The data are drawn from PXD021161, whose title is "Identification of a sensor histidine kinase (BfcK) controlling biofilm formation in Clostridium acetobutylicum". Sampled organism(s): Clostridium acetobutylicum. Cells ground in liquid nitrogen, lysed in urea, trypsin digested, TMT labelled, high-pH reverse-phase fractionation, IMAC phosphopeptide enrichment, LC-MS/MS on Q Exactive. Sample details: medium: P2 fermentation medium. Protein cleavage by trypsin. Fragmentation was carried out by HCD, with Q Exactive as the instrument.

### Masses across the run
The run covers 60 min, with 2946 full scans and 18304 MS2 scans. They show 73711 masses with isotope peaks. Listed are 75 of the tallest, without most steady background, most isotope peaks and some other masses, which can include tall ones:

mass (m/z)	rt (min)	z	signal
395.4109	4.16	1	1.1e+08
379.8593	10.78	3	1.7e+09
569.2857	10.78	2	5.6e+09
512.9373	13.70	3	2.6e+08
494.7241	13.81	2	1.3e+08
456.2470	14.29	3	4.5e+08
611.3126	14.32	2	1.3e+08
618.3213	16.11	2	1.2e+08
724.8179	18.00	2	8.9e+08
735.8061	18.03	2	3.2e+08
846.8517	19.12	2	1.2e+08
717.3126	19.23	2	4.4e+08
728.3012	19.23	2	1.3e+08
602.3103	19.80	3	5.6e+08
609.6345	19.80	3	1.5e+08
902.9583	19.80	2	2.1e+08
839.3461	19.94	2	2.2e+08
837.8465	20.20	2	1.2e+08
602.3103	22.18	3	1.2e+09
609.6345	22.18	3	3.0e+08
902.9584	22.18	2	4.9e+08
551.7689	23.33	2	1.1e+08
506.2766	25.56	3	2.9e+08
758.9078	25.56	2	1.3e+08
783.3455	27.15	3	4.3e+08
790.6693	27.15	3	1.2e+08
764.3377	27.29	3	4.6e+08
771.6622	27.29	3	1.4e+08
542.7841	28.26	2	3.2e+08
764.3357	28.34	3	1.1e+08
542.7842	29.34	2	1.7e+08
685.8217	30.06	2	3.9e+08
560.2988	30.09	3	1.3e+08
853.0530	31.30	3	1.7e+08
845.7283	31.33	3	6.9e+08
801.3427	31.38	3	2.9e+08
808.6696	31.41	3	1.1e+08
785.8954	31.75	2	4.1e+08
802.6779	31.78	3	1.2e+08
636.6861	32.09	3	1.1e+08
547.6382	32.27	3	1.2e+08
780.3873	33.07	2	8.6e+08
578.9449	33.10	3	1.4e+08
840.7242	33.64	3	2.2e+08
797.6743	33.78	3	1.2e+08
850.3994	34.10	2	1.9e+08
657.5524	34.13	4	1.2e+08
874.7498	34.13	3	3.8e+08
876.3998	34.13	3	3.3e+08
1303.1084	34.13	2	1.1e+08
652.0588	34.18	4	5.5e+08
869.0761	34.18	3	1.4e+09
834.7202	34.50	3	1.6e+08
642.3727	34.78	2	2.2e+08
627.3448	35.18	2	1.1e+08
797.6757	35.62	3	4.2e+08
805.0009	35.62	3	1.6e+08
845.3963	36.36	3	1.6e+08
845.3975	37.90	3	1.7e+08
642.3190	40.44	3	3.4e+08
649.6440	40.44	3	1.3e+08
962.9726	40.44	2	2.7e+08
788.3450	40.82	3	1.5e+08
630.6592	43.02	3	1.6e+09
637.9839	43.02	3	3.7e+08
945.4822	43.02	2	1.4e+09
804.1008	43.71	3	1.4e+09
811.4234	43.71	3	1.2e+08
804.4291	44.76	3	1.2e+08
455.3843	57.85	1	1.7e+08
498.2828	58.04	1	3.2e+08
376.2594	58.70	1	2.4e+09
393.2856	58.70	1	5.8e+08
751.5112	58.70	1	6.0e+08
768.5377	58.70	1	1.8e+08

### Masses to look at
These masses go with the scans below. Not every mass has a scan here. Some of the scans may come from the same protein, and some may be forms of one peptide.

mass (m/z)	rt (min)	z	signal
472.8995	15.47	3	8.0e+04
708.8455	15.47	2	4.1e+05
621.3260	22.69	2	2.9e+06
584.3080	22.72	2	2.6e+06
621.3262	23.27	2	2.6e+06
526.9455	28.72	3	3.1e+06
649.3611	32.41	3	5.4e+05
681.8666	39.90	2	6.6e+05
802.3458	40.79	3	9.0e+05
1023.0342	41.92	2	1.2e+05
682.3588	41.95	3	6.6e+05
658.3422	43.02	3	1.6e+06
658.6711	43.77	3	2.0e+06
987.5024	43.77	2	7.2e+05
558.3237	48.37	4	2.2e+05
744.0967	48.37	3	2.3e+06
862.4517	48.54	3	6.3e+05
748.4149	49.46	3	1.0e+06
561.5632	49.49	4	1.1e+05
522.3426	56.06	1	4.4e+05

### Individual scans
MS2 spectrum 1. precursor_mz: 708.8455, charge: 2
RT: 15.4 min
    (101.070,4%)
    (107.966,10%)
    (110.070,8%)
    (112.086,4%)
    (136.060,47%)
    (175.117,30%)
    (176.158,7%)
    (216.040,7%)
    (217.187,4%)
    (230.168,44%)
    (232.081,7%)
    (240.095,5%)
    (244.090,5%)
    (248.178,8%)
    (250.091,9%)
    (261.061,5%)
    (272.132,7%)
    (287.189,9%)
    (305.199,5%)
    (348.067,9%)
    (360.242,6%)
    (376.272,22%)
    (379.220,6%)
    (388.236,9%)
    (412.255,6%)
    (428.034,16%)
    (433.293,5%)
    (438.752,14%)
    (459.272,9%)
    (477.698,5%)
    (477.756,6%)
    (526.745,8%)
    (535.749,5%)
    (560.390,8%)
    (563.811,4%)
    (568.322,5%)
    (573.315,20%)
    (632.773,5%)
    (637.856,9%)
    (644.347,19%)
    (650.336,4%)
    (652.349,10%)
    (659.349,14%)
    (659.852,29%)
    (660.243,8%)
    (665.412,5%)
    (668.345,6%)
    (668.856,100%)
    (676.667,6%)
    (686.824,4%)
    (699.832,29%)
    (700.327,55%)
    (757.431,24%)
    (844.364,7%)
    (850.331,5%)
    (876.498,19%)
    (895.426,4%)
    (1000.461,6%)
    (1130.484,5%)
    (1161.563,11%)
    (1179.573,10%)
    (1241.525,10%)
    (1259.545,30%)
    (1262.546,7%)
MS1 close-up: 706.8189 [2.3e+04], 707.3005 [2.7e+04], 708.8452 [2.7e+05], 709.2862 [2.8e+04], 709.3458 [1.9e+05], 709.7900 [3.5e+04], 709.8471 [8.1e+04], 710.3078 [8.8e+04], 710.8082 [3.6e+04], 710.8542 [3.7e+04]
Interpretation: (tmt)-GTANAIY(ph)QNR - 99%
Protein: Glucose-1-phosphate adenylyltransferase (glgC, Q97GX8)
Labelled peaks:
* 175.117 = y_1
* 660.243 = y_4
* 844.364 = y_6
* 1130.484 = y_9
* 287.189 = b_1
* 388.236 = b_2
* 459.272 = b_3
* 573.315 = b_4
* 644.347 = b_5
* 757.431 = b_6
* 1000.461 = b_7
* 272.132 = y_2-NH3
* 360.242 = a_2
* 659.852 = p-H3PO4^2+
* 699.832 = p-H2O^2+
* 700.327 = p-NH3^2+
* 101.070 = imm(Q)
* 112.086 = imm(R-NH3)
* 216.040 = imm(Y(ph))
* 230.168 = whole tag

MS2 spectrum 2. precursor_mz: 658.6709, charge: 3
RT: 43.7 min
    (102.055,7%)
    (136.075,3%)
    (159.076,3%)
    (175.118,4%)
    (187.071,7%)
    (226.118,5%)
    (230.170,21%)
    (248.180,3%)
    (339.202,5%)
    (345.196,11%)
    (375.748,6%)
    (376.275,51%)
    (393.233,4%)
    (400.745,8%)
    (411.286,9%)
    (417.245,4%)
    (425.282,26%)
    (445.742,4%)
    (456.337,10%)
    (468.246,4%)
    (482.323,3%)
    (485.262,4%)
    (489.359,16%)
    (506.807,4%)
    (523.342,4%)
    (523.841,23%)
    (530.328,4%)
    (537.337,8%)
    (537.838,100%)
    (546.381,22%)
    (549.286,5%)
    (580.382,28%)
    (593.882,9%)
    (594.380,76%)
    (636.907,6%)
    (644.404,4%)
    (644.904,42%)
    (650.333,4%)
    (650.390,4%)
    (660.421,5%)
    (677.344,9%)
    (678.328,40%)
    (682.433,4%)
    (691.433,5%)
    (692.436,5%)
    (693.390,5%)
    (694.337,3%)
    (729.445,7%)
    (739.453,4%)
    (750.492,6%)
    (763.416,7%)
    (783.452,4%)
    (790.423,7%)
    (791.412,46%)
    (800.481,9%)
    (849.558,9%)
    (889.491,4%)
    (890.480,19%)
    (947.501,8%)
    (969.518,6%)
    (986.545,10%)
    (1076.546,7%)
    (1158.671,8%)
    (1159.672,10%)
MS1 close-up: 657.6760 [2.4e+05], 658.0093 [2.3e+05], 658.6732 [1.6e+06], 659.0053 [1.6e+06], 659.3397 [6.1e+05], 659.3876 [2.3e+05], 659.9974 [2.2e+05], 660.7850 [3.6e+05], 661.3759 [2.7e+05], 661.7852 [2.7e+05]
Interpretation: (tmt)-N(deam)GFEIVGEAS(ph)NGLK(tmt) - 90%
Protein: Stage 0 sporulation protein A homolog (cheY, Q97GZ7)
Labelled peaks:
* 376.275 = y_1
* 489.359 = y_2
* 546.381 = y_3
* 660.421 = y_4
* 345.196 = b_1
* 549.286 = b_3
* 678.328 = b_4
* 791.412 = b_5
* 890.480 = b_6
* 947.501 = b_7
* 1076.546 = b_8
* 729.445 = y_5-H3PO4
* 800.481 = y_6-H3PO4
* 400.745 = y_6-H3PO4^2+
* 986.545 = y_8-H3PO4
* 650.333 = a_4
* 763.416 = a_5
* 102.055 = imm(E)
* 230.170 = whole tag

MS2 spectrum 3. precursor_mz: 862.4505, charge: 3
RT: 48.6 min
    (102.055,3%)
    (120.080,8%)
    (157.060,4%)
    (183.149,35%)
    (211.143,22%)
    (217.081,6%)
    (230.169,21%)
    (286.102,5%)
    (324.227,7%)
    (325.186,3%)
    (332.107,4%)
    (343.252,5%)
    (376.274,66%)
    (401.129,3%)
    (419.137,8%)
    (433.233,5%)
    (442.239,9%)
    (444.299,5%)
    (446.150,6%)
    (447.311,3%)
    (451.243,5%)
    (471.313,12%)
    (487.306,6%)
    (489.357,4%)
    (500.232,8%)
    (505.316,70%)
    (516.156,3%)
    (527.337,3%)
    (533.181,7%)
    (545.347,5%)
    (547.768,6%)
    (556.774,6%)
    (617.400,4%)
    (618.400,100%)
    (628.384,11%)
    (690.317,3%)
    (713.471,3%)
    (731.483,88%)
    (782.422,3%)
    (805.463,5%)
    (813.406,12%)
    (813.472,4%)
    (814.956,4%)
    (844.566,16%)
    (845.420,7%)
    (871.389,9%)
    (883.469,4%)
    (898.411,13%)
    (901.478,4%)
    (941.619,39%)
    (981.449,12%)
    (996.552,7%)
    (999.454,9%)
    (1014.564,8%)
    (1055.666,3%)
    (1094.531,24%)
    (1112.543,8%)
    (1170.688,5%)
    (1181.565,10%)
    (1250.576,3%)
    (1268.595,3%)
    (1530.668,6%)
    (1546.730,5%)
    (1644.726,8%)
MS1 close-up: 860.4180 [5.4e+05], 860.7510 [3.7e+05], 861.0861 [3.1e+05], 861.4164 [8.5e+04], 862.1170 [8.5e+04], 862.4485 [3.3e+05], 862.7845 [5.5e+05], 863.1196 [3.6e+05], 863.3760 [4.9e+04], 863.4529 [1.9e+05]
Interpretation: (tmt)-LTTT(ph)GDTLSSEDNPIILEK(tmt) - 95%
Protein: Elongation factor G (fusA, Q97EH4)
Labelled peaks:
* 376.274 = y_1
* 505.316 = y_2
* 618.400 = y_3
* 731.483 = y_4
* 844.566 = y_5
* 941.619 = y_6
* 471.313 = y_6^2+
* 1055.666 = y_7
* 1170.688 = y_8
* 343.252 = b_1
* 444.299 = b_2
* 545.347 = b_3
* 898.411 = b_6
* 999.454 = b_7
* 1112.543 = b_8
* 1530.668 = b_12
* 1644.726 = b_13
* 487.306 = y_2-H2O
* 713.471 = y_4-H2O
* 527.337 = b_3-H2O
* 628.384 = b_4-H3PO4
* 901.478 = b_7-H3PO4
* 981.449 = b_7-H2O
* 1014.564 = b_8-H3PO4
* 1094.531 = b_8-H2O
* 1181.565 = b_9-H2O
* 1268.595 = b_10-H2O
* 1546.730 = b_13-H3PO4
* 183.149 = internal-PI-CO
* 211.143 = internal-PI
* 217.081 = internal-DT
* 324.227 = internal-PII
* 325.186 = internal-NPI
* 332.107 = internal-SED
* 419.137 = internal-SSED
* 446.150 = internal-SEDN
* 102.055 = imm(E)
* 230.169 = whole tag

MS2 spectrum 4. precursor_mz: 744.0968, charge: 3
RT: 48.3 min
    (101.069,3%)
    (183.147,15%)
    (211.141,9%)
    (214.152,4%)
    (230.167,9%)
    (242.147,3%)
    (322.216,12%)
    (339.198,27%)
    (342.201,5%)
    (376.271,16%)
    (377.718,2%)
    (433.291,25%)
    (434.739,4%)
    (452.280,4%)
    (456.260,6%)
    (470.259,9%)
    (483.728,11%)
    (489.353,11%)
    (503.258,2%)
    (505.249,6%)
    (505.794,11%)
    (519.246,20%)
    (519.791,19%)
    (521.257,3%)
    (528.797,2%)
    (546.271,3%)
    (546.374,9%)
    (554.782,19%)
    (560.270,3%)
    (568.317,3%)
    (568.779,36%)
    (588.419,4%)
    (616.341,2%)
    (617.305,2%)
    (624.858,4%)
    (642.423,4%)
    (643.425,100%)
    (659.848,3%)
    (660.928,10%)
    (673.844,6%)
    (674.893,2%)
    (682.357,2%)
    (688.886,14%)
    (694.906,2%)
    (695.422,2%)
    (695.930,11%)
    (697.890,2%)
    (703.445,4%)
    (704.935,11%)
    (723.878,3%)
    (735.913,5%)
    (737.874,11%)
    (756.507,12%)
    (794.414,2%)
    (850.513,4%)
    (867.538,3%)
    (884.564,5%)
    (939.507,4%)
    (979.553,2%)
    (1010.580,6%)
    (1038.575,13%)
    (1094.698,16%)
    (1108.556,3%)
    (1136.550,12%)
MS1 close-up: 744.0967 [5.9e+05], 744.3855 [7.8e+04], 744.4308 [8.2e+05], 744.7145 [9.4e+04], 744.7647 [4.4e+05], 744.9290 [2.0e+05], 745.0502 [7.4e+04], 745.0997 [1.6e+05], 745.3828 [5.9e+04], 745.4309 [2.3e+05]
Interpretation: (tmt)-DRLS(ph)ANAVPIQIPIGK(tmt) - 99%
Protein: Elongation factor G (fusA, Q97EH4)
Labelled peaks:
* 376.271 = y_1
* 433.291 = y_2
* 546.374 = y_3
* 643.425 = y_4
* 322.216 = y_4^2+
* 756.507 = y_5
* 884.564 = y_6
* 1094.698 = y_8
* 483.728 = b_6^2+
* 519.246 = b_7^2+
* 1136.550 = b_8
* 568.779 = b_8^2+
* 617.305 = b_9^2+
* 673.844 = b_10^2+
* 737.874 = b_11^2+
* 794.414 = b_12^2+
* 867.538 = y_6-NH3
* 242.147 = b_2-H2O^2+
* 342.201 = b_4-H3PO4^2+
* 377.718 = b_5-H3PO4^2+
* 434.739 = b_6-H3PO4^2+
* 939.507 = b_7-H3PO4
* 470.259 = b_7-H3PO4^2+
* 1038.575 = b_8-H3PO4
* 519.791 = b_8-H3PO4^2+
* 560.270 = b_8-NH3^2+
* 568.317 = b_9-H3PO4^2+
* 624.858 = b_10-H3PO4^2+
* 688.886 = b_11-H3PO4^2+
* 1108.556 = a_8
* 183.147 = internal-PI-CO
* 211.141 = internal-PI
* 339.198 = internal-PIQ
* 452.280 = internal-PIQI
* 101.069 = imm(Q)
* 230.167 = whole tag

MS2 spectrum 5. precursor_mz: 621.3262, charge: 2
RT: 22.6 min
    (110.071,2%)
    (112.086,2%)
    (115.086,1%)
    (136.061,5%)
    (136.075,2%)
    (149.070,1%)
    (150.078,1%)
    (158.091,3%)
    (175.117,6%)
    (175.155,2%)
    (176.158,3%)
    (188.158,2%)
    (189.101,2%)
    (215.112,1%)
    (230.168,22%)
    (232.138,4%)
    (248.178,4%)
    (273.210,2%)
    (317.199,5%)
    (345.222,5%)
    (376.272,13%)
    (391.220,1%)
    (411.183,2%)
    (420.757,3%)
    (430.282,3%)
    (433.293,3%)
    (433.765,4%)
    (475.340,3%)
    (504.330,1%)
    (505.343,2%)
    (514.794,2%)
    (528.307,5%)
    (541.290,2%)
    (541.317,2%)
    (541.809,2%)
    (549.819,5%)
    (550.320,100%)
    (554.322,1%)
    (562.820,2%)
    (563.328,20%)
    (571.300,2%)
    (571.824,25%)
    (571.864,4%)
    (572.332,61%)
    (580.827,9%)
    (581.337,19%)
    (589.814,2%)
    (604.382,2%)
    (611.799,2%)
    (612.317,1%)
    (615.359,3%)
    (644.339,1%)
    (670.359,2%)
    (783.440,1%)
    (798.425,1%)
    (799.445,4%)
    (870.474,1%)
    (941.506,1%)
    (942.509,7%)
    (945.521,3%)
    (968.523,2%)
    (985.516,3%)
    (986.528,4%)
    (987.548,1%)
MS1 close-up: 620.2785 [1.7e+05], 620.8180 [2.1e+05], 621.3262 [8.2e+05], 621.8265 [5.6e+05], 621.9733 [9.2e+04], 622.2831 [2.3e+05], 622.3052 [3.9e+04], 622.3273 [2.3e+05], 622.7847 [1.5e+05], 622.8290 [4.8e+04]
Interpretation: (tmt)-SIGQTT(ph)LGR - 50%; alternatively (tmt)-SIGQT(ph)TLGR - 50%
Protein: ATP-dependent DNA helicase (CA_C2674, Q97FQ4)
Labelled peaks (top candidate):
* 175.117 = y_1
* 232.138 = y_2
* 345.222 = y_3
* 317.199 = b_1
* 430.282 = b_2
* 615.359 = b_4
* 158.091 = y_1-NH3
* 215.112 = y_2-NH3
* 799.445 = b_6-H3PO4
* 572.332 = p-H3PO4^2+
* 612.317 = p-H2O^2+
* 112.086 = imm(R-NH3)
* 230.168 = whole tag

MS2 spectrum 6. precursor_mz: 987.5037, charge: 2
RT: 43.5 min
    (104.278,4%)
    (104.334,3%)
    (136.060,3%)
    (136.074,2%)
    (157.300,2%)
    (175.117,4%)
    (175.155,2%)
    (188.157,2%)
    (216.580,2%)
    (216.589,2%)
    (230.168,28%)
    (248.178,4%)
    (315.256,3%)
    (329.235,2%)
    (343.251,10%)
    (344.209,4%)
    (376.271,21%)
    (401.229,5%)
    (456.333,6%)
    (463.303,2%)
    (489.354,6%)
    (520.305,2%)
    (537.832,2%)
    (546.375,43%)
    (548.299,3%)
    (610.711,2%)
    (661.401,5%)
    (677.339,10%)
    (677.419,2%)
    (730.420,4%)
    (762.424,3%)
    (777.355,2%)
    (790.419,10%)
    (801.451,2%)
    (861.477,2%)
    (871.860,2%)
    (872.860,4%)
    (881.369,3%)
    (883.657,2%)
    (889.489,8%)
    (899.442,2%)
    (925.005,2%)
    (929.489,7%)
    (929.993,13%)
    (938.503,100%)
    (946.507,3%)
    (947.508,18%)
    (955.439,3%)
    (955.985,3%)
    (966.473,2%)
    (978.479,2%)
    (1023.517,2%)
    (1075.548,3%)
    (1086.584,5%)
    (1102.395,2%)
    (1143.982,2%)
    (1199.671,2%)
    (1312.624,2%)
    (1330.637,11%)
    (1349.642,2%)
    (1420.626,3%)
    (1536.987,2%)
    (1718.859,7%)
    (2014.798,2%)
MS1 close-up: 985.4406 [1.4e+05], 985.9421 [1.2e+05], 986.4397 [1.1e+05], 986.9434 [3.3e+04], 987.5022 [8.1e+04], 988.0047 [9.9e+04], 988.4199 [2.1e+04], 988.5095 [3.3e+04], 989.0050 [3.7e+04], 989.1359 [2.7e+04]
The same neutral mass as scan 2, at another charge and at about the same time. A modification may sit on another residue here, which would move the fragments between the two sites. The peaks in common include that scan's y_1, y_2 and y_3.
Interpretation: (tmt)-NGFEIVGEAS(ph)N(deam)GLK(tmt) - 90%
Protein: Stage 0 sporulation protein A homolog (cheY, Q97GZ7)
Labelled peaks:
* 376.271 = y_1
* 489.354 = y_2
* 546.375 = y_3
* 661.401 = y_4
* 899.442 = y_6
* 344.209 = b_1
* 401.229 = b_2
* 548.299 = b_3
* 677.339 = b_4
* 790.419 = b_5
* 889.489 = b_6
* 946.507 = b_7
* 1075.548 = b_8
* 730.420 = y_5-H3PO4
* 801.451 = y_6-H3PO4
* 1086.584 = y_9-H3PO4
* 1199.671 = y_10-H3PO4
* 929.489 = b_7-NH3
* 1330.637 = b_11-H3PO4
* 520.305 = a_3
* 762.424 = a_5
* 938.503 = p-H3PO4^2+
* 978.479 = p-H2O^2+
* 230.168 = whole tag

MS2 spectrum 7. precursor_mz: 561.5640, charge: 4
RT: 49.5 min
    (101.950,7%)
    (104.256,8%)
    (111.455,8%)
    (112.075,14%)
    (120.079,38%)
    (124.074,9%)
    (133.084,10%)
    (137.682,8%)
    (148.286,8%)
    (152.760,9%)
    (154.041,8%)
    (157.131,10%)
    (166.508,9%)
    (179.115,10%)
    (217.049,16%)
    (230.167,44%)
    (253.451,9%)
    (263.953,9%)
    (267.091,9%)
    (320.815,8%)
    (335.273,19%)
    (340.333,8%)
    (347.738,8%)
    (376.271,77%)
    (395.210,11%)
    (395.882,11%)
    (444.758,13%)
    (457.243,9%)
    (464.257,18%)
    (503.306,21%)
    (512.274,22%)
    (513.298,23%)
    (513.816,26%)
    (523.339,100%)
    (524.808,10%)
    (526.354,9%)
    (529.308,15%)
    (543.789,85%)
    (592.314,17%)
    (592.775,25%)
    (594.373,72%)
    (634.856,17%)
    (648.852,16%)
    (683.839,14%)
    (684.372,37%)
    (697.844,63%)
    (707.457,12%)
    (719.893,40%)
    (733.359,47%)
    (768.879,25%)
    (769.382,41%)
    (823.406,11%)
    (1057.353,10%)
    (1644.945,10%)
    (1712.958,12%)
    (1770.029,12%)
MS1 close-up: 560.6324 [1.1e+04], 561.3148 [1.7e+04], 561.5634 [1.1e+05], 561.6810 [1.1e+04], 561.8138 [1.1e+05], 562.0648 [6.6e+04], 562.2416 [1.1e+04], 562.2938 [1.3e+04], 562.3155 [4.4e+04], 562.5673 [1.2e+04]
Interpretation: (tmt)-K(tmt)ADDS(ph)EPLAALAFK(tmt) - 99%
Protein: Elongation factor G (fusA, Q97EH4)
Labelled peaks:
* 376.271 = y_1
* 523.339 = y_2
* 594.373 = y_3
* 707.457 = y_4
* 444.758 = b_4^2+
* 592.775 = b_6^2+
* 697.844 = b_8^2+
* 733.359 = b_9^2+
* 768.879 = b_10^2+
* 543.789 = b_6-H3PO4^2+
* 592.314 = b_7-H3PO4^2+
* 648.852 = b_8-H3PO4^2+
* 684.372 = b_9-H3PO4^2+
* 719.893 = b_10-H3PO4^2+
* 120.079 = imm(F)
* 230.167 = whole tag
* 769.382 = b_10^2+ 13C

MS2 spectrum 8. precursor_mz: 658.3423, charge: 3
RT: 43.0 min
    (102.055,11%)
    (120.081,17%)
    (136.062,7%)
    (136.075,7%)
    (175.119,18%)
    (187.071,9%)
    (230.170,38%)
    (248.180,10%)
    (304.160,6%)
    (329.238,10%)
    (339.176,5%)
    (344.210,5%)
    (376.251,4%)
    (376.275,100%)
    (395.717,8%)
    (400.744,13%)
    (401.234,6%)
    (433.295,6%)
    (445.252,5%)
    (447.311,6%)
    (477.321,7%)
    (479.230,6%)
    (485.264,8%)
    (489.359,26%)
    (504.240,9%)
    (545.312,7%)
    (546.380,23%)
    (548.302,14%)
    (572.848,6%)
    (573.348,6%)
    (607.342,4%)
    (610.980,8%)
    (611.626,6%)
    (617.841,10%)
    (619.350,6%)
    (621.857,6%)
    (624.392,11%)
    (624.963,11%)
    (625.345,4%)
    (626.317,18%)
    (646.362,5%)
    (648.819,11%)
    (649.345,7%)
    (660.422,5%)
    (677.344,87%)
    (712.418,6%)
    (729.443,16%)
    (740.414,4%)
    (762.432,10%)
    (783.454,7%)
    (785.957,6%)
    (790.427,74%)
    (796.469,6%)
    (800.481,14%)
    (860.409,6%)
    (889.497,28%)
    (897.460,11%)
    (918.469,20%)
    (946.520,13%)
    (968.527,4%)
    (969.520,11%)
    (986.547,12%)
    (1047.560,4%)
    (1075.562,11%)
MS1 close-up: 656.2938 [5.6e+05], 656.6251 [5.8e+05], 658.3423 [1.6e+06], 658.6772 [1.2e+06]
Compared with scan 2, this peptide measures about 0.99 Da lighter. Recurring here: scan 2's y_1, y_2, y_3 and y_4. Moved by the same mass: scan 2's b_1 to 344.210, b_3 to 548.302, b_4 to 677.344, b_5 to 790.427, b_6 to 889.497.
Interpretation: (tmt)-NGFEIVGEAS(ph)NGLK(tmt) - 99%
Protein: Stage 0 sporulation protein A homolog (cheY, Q97GZ7)
Labelled peaks:
* 376.275 = y_1
* 489.359 = y_2
* 546.380 = y_3
* 660.422 = y_4
* 344.210 = b_1
* 401.234 = b_2
* 548.302 = b_3
* 677.344 = b_4
* 790.427 = b_5
* 889.497 = b_6
* 946.520 = b_7
* 1075.562 = b_8
* 729.443 = y_5-H3PO4
* 800.481 = y_6-H3PO4
* 400.744 = y_6-H3PO4^2+
* 986.547 = y_8-H3PO4
* 649.345 = a_4
* 762.432 = a_5
* 1047.560 = a_8
* 187.071 = internal-GE
* 102.055 = imm(E)
* 120.081 = imm(F)
* 230.170 = whole tag

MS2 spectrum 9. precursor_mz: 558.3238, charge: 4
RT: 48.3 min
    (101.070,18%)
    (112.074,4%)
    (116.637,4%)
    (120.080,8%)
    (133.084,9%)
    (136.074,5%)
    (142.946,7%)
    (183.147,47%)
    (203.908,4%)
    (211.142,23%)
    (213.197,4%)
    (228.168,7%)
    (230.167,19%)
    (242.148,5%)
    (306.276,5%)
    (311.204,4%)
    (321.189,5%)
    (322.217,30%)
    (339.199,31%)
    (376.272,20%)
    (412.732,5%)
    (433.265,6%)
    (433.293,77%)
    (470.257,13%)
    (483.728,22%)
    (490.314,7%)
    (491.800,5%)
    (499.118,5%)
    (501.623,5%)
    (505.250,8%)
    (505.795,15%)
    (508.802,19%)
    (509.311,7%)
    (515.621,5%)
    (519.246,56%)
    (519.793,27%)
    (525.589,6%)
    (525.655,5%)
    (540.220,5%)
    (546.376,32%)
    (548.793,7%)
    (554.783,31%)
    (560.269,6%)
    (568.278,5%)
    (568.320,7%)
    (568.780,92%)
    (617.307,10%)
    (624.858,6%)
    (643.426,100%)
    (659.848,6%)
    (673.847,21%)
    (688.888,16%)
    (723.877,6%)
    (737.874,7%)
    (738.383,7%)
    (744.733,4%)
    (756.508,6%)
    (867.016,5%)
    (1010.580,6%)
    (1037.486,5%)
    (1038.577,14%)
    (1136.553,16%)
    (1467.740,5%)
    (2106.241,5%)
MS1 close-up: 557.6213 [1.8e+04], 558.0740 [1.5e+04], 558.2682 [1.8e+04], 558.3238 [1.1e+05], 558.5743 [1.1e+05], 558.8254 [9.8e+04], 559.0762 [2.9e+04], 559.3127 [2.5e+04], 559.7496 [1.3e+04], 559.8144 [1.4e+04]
The same neutral mass as scan 4, in a different charge state and at about the same time. The peaks in common include scan 4's b_10^2+, b_11^2+, y_1, y_2, y_3, y_4, y_4^2+ and y_5.
Interpretation: (tmt)-DRLS(ph)ANAVPIQIPIGK(tmt) - 99%
Protein: Elongation factor G (fusA, Q97EH4)
Labelled peaks:
* 376.272 = y_1
* 433.293 = y_2
* 546.376 = y_3
* 643.426 = y_4
* 322.217 = y_4^2+
* 756.508 = y_5
* 483.728 = b_6^2+
* 1037.486 = b_7
* 519.246 = b_7^2+
* 1136.553 = b_8
* 568.780 = b_8^2+
* 617.307 = b_9^2+
* 673.847 = b_10^2+
* 737.874 = b_11^2+
* 470.257 = b_7-H3PO4^2+
* 1038.577 = b_8-H3PO4
* 519.793 = b_8-H3PO4^2+
* 560.269 = b_8-NH3^2+
* 568.320 = b_9-H3PO4^2+
* 624.858 = b_10-H3PO4^2+
* 688.888 = b_11-H3PO4^2+
* 183.147 = internal-PI-CO
* 211.142 = internal-PI
* 242.148 = internal-IQ
* 339.199 = internal-PIQ
* 101.070 = imm(Q)
* 230.167 = whole tag
* 738.383 = b_11^2+ 13C

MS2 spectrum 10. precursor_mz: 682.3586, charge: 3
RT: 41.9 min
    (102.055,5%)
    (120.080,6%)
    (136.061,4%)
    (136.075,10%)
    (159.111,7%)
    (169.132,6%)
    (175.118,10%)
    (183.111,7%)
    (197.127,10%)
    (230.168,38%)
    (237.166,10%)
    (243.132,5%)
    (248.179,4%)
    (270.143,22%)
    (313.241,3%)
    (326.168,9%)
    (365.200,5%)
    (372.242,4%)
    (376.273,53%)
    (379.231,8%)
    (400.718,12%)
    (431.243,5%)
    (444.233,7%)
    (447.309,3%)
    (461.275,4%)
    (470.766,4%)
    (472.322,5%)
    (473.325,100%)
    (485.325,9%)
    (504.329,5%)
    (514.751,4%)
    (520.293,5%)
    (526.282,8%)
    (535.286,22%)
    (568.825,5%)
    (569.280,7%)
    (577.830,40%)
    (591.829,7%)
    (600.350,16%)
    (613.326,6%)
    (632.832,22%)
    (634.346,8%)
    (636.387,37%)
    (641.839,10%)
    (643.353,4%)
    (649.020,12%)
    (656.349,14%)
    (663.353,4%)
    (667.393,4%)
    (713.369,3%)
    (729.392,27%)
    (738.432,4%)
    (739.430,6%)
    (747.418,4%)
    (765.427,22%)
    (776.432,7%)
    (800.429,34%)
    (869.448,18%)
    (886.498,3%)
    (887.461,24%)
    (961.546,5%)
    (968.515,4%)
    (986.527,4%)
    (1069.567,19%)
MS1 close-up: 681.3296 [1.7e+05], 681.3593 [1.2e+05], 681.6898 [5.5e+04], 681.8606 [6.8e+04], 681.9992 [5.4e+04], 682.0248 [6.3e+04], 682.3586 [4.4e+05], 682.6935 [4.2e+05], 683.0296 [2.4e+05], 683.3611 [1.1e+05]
Interpretation: (tmt)-AAIDEASVT(ph)LEYPK(tmt) - 99%
Protein: Ferrous iron transport protein B (feoB, Q97K88)
Labelled peaks:
* 376.273 = y_1
* 473.325 = y_2
* 237.166 = y_2^2+
* 636.387 = y_3
* 765.427 = y_4
* 372.242 = b_2
* 485.325 = b_3
* 600.350 = b_4
* 729.392 = b_5
* 800.429 = b_6
* 887.461 = b_7
* 986.527 = b_8
* 747.418 = y_4-H2O
* 431.243 = y_5-NH3^2+
* 961.546 = y_6-H3PO4
* 869.448 = b_7-H2O
* 968.515 = b_8-H2O
* 1069.567 = b_9-H3PO4
* 243.132 = internal-LE
* 102.055 = imm(E)
* 136.075 = imm(Y)
* 230.168 = whole tag

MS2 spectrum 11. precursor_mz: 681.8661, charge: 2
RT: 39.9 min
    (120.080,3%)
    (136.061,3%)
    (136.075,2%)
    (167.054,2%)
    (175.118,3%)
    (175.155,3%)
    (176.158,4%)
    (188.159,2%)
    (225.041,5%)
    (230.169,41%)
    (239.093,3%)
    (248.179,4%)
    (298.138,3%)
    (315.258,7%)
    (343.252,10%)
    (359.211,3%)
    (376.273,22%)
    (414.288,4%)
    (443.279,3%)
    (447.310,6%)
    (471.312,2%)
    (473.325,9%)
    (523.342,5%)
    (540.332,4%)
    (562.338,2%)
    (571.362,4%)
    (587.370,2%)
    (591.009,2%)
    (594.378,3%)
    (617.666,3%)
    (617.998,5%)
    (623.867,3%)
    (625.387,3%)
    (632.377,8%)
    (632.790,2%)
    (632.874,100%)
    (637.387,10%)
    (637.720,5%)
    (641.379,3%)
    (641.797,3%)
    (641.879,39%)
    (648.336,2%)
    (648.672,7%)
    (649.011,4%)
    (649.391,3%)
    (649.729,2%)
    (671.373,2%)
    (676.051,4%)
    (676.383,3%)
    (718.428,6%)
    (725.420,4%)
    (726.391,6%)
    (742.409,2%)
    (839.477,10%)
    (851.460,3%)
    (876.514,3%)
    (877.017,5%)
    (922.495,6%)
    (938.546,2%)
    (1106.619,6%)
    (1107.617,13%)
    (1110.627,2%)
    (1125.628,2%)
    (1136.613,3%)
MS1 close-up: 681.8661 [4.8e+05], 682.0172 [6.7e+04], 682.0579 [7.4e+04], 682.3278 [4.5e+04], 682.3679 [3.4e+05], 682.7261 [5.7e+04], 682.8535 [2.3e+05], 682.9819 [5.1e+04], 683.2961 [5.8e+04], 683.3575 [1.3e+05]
Interpretation: (tmt)-IAGS(ph)MAFK(tmt) - 99%
Protein: Elongation factor G (fusA, Q97EH4)
Labelled peaks:
* 376.273 = y_1
* 523.342 = y_2
* 594.378 = y_3
* 725.420 = y_4
* 343.252 = b_1
* 414.288 = b_2
* 471.312 = b_3
* 851.460 = y_6-H3PO4
* 922.495 = y_7-H3PO4
* 540.332 = b_4-H3PO4
* 671.373 = b_5-H3PO4
* 742.409 = b_6-H3PO4
* 315.258 = a_1
* 632.874 = p-H3PO4^2+
* 120.080 = imm(F)
* 230.169 = whole tag

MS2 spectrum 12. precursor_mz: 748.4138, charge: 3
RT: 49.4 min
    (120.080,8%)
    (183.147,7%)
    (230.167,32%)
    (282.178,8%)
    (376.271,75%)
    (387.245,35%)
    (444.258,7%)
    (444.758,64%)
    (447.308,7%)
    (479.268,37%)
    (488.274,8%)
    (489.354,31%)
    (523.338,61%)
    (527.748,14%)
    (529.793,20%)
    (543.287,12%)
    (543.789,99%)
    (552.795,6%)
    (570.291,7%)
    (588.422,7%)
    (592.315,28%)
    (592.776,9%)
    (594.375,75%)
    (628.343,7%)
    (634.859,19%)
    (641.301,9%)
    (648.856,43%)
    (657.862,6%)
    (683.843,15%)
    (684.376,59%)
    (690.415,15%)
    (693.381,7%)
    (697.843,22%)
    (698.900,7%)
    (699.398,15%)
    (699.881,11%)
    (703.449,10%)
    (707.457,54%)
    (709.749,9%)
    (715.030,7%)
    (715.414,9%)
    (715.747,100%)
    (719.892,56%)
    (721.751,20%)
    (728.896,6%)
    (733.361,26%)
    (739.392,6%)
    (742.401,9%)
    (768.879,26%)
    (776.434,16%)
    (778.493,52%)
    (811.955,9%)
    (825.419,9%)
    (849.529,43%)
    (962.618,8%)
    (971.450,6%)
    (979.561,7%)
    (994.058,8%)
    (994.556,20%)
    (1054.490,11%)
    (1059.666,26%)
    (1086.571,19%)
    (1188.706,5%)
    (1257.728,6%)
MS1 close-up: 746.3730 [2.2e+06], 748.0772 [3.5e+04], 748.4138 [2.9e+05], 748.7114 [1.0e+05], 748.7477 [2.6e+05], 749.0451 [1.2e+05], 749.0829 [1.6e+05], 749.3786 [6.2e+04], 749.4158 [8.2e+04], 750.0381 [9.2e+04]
The same neutral mass as scan 7, in a different charge state and at about the same time. The peaks in common include that scan's b_6^2+, b_8^2+, b_9^2+, b_10^2+, y_1, y_2, y_3 and y_4.
Interpretation: (tmt)-K(tmt)ADDS(ph)EPLAALAFK(tmt) - 99%
Protein: Elongation factor G (fusA, Q97EH4)
Labelled peaks:
* 376.271 = y_1
* 523.338 = y_2
* 594.375 = y_3
* 707.457 = y_4
* 778.493 = y_5
* 849.529 = y_6
* 962.618 = y_7
* 1059.666 = y_8
* 1188.706 = y_9
* 387.245 = b_3^2+
* 444.758 = b_4^2+
* 592.776 = b_6^2+
* 641.301 = b_7^2+
* 697.843 = b_8^2+
* 733.361 = b_9^2+
* 768.879 = b_10^2+
* 825.419 = b_11^2+
* 1257.728 = y_10-H3PO4
* 479.268 = b_5-H3PO4^2+
* 1086.571 = b_6-H3PO4
* 543.789 = b_6-H3PO4^2+
* 592.315 = b_7-H3PO4^2+
* 648.856 = b_8-H3PO4^2+
* 684.376 = b_9-H3PO4^2+
* 719.892 = b_10-H3PO4^2+
* 776.434 = b_11-H3PO4^2+
* 811.955 = b_12-H3PO4^2+
* 715.747 = p-H3PO4^3+
* 742.401 = p-H2O^3+
* 282.178 = internal-PLA
* 120.080 = imm(F)
* 230.167 = whole tag

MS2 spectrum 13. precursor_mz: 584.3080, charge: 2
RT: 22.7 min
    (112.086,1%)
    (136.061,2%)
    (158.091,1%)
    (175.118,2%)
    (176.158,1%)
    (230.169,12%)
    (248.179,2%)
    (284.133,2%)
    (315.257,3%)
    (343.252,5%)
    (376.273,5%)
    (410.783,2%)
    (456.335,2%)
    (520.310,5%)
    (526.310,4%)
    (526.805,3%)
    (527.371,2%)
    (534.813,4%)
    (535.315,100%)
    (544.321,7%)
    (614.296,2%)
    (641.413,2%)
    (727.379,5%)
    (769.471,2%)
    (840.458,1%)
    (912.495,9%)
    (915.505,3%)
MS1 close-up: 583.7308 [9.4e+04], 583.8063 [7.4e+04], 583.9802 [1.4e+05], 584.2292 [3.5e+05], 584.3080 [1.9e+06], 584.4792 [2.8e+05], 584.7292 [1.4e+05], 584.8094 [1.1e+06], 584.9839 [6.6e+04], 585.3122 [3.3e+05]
Interpretation: (tmt)-ILAGGQGS(ph)R - 99%
Protein: Glucose-1-phosphate adenylyltransferase (glgC, Q97GX8)
Labelled peaks:
* 175.118 = y_1
* 343.252 = b_1
* 456.335 = b_2
* 527.371 = b_3
* 641.413 = b_5
* 769.471 = b_6
* 158.091 = y_1-NH3
* 614.296 = y_7-H3PO4
* 727.379 = y_8-H3PO4
* 315.257 = a_1
* 535.315 = p-H3PO4^2+
* 112.086 = imm(R-NH3)
* 230.169 = whole tag

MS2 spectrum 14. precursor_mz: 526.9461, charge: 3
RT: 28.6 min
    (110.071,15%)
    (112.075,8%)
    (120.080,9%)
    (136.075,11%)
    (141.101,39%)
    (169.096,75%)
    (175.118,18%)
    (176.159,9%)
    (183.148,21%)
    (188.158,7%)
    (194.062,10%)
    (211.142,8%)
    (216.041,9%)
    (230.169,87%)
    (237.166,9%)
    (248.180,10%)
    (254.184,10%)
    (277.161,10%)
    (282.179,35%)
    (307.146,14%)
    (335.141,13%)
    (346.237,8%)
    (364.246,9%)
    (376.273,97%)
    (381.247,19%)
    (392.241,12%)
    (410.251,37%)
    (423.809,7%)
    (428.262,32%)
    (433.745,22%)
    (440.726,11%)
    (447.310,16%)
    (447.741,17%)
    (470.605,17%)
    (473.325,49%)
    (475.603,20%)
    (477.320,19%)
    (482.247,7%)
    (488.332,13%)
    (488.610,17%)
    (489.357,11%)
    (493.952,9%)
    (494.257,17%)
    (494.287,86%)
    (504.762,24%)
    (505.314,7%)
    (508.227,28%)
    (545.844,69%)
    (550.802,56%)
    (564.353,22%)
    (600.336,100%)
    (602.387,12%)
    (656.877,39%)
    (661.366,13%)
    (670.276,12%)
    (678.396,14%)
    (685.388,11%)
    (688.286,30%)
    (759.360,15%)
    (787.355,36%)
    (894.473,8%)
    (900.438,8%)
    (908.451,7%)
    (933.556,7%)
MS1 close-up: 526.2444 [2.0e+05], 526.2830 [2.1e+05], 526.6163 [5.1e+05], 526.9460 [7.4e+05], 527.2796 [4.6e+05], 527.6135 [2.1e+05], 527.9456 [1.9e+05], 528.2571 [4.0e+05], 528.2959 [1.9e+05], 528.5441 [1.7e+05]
Interpretation: (tmt)-AGSY(ph)VLNSTK(tmt) with an M+1 precursor - 70%; alternatively something else - 30%
Protein: Elongation factor G (fusA, Q97EH4), if the peptide is right
Labelled peaks:
* 376.273 = y_1
* 477.320 = y_2
* 564.353 = y_3
* 678.396 = y_4
* 688.286 = b_4
* 787.355 = b_5
* 900.438 = b_6
* 661.366 = y_4-NH3
* 670.276 = b_4-H2O
* 759.360 = a_5
* 493.952 = p-H3PO4^3+
* 136.075 = imm(Y)
* 216.041 = imm(Y(ph))
* 230.169 = whole tag
* 494.287 = p-H3PO4^3+ 13C

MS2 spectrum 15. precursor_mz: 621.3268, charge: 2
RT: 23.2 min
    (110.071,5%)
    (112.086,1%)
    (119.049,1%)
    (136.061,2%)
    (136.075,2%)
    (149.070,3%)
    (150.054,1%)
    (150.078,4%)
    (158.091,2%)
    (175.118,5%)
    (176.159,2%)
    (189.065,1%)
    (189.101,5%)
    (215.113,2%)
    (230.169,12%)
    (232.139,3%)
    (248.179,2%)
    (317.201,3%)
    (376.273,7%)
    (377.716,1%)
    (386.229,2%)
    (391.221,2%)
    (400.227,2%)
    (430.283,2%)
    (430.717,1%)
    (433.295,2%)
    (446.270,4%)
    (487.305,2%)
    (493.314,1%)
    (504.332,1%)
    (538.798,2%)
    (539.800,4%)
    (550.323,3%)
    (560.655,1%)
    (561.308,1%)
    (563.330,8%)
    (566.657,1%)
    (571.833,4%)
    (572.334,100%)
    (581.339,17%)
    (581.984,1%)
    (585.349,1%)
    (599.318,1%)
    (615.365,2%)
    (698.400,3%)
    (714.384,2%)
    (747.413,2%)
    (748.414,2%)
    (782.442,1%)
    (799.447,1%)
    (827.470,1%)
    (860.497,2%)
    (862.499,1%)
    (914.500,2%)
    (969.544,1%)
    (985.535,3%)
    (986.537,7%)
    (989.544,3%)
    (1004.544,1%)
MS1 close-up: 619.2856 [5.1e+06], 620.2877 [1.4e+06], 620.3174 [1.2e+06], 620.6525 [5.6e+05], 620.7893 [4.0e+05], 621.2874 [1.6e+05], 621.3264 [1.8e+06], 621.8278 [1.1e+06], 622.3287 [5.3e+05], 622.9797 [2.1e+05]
Interpretation: (tmt)-SIGQT(ph)TLGR - 98%
Protein: ATP-dependent DNA helicase (CA_C2674, Q97FQ4)
Labelled peaks:
* 175.118 = y_1
* 232.139 = y_2
* 446.270 = y_4
* 317.201 = b_1
* 430.283 = b_2
* 487.305 = b_3
* 615.365 = b_4
* 158.091 = y_1-NH3
* 215.113 = y_2-NH3
* 714.384 = y_7-H3PO4
* 827.470 = y_8-H3PO4
* 698.400 = b_5-H3PO4
* 799.447 = b_6-H3PO4
* 969.544 = b_8-H3PO4
* 572.334 = p-H3PO4^2+
* 112.086 = imm(R-NH3)
* 230.169 = whole tag

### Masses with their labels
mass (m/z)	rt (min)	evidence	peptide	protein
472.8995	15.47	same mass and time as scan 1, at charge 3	(tmt)-GTANAIY(ph)QNR	glgC
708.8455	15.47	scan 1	(tmt)-GTANAIY(ph)QNR	glgC
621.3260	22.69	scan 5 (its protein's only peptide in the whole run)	(tmt)-SIGQTT(ph)LGR (site uncertain)	ATP-dependent DNA helicase (Q97FQ4) (rests on one peptide)
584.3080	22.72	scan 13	(tmt)-ILAGGQGS(ph)R	glgC
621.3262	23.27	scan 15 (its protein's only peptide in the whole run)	(tmt)-SIGQT(ph)TLGR	ATP-dependent DNA helicase (Q97FQ4) (rests on one peptide)
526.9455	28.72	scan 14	(tmt)-AGSY(ph)VLNSTK(tmt) with an M+1 precursor (uncertain)	fusA, if the peptide is right
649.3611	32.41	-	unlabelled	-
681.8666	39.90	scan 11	(tmt)-IAGS(ph)MAFK(tmt)	fusA
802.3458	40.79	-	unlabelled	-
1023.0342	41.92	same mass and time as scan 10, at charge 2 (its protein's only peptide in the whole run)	(tmt)-AAIDEASVT(ph)LEYPK(tmt)	feoB (rests on one peptide)
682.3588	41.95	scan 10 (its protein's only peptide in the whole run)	(tmt)-AAIDEASVT(ph)LEYPK(tmt)	feoB (rests on one peptide)
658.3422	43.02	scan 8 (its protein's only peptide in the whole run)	(tmt)-NGFEIVGEAS(ph)NGLK(tmt)	cheY (rests on one peptide)
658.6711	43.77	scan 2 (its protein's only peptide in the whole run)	(tmt)-N(deam)GFEIVGEAS(ph)NGLK(tmt)	cheY (rests on one peptide)
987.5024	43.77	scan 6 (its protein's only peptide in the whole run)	(tmt)-NGFEIVGEAS(ph)N(deam)GLK(tmt)	cheY (rests on one peptide)
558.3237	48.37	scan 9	(tmt)-DRLS(ph)ANAVPIQIPIGK(tmt)	fusA
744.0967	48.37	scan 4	(tmt)-DRLS(ph)ANAVPIQIPIGK(tmt)	fusA
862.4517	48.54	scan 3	(tmt)-LTTT(ph)GDTLSSEDNPIILEK(tmt)	fusA
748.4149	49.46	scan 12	(tmt)-K(tmt)ADDS(ph)EPLAALAFK(tmt)	fusA
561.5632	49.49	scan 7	(tmt)-K(tmt)ADDS(ph)EPLAALAFK(tmt)	fusA
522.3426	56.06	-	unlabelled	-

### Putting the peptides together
- Scans 1 and 13: 2 peptides of Glucose-1-phosphate adenylyltransferase (glgC, Q97GX8). These scans cover residues 10-18 and 102-111 of its 380 residues.
- Scans 3, 4, 7, 9, 11 and 12: 4 peptides of Elongation factor G (fusA, Q97EH4). These scans cover residues 153-168, 300-313, 380-398 and 579-586 of its 687 residues. Scan 14 may belong here too.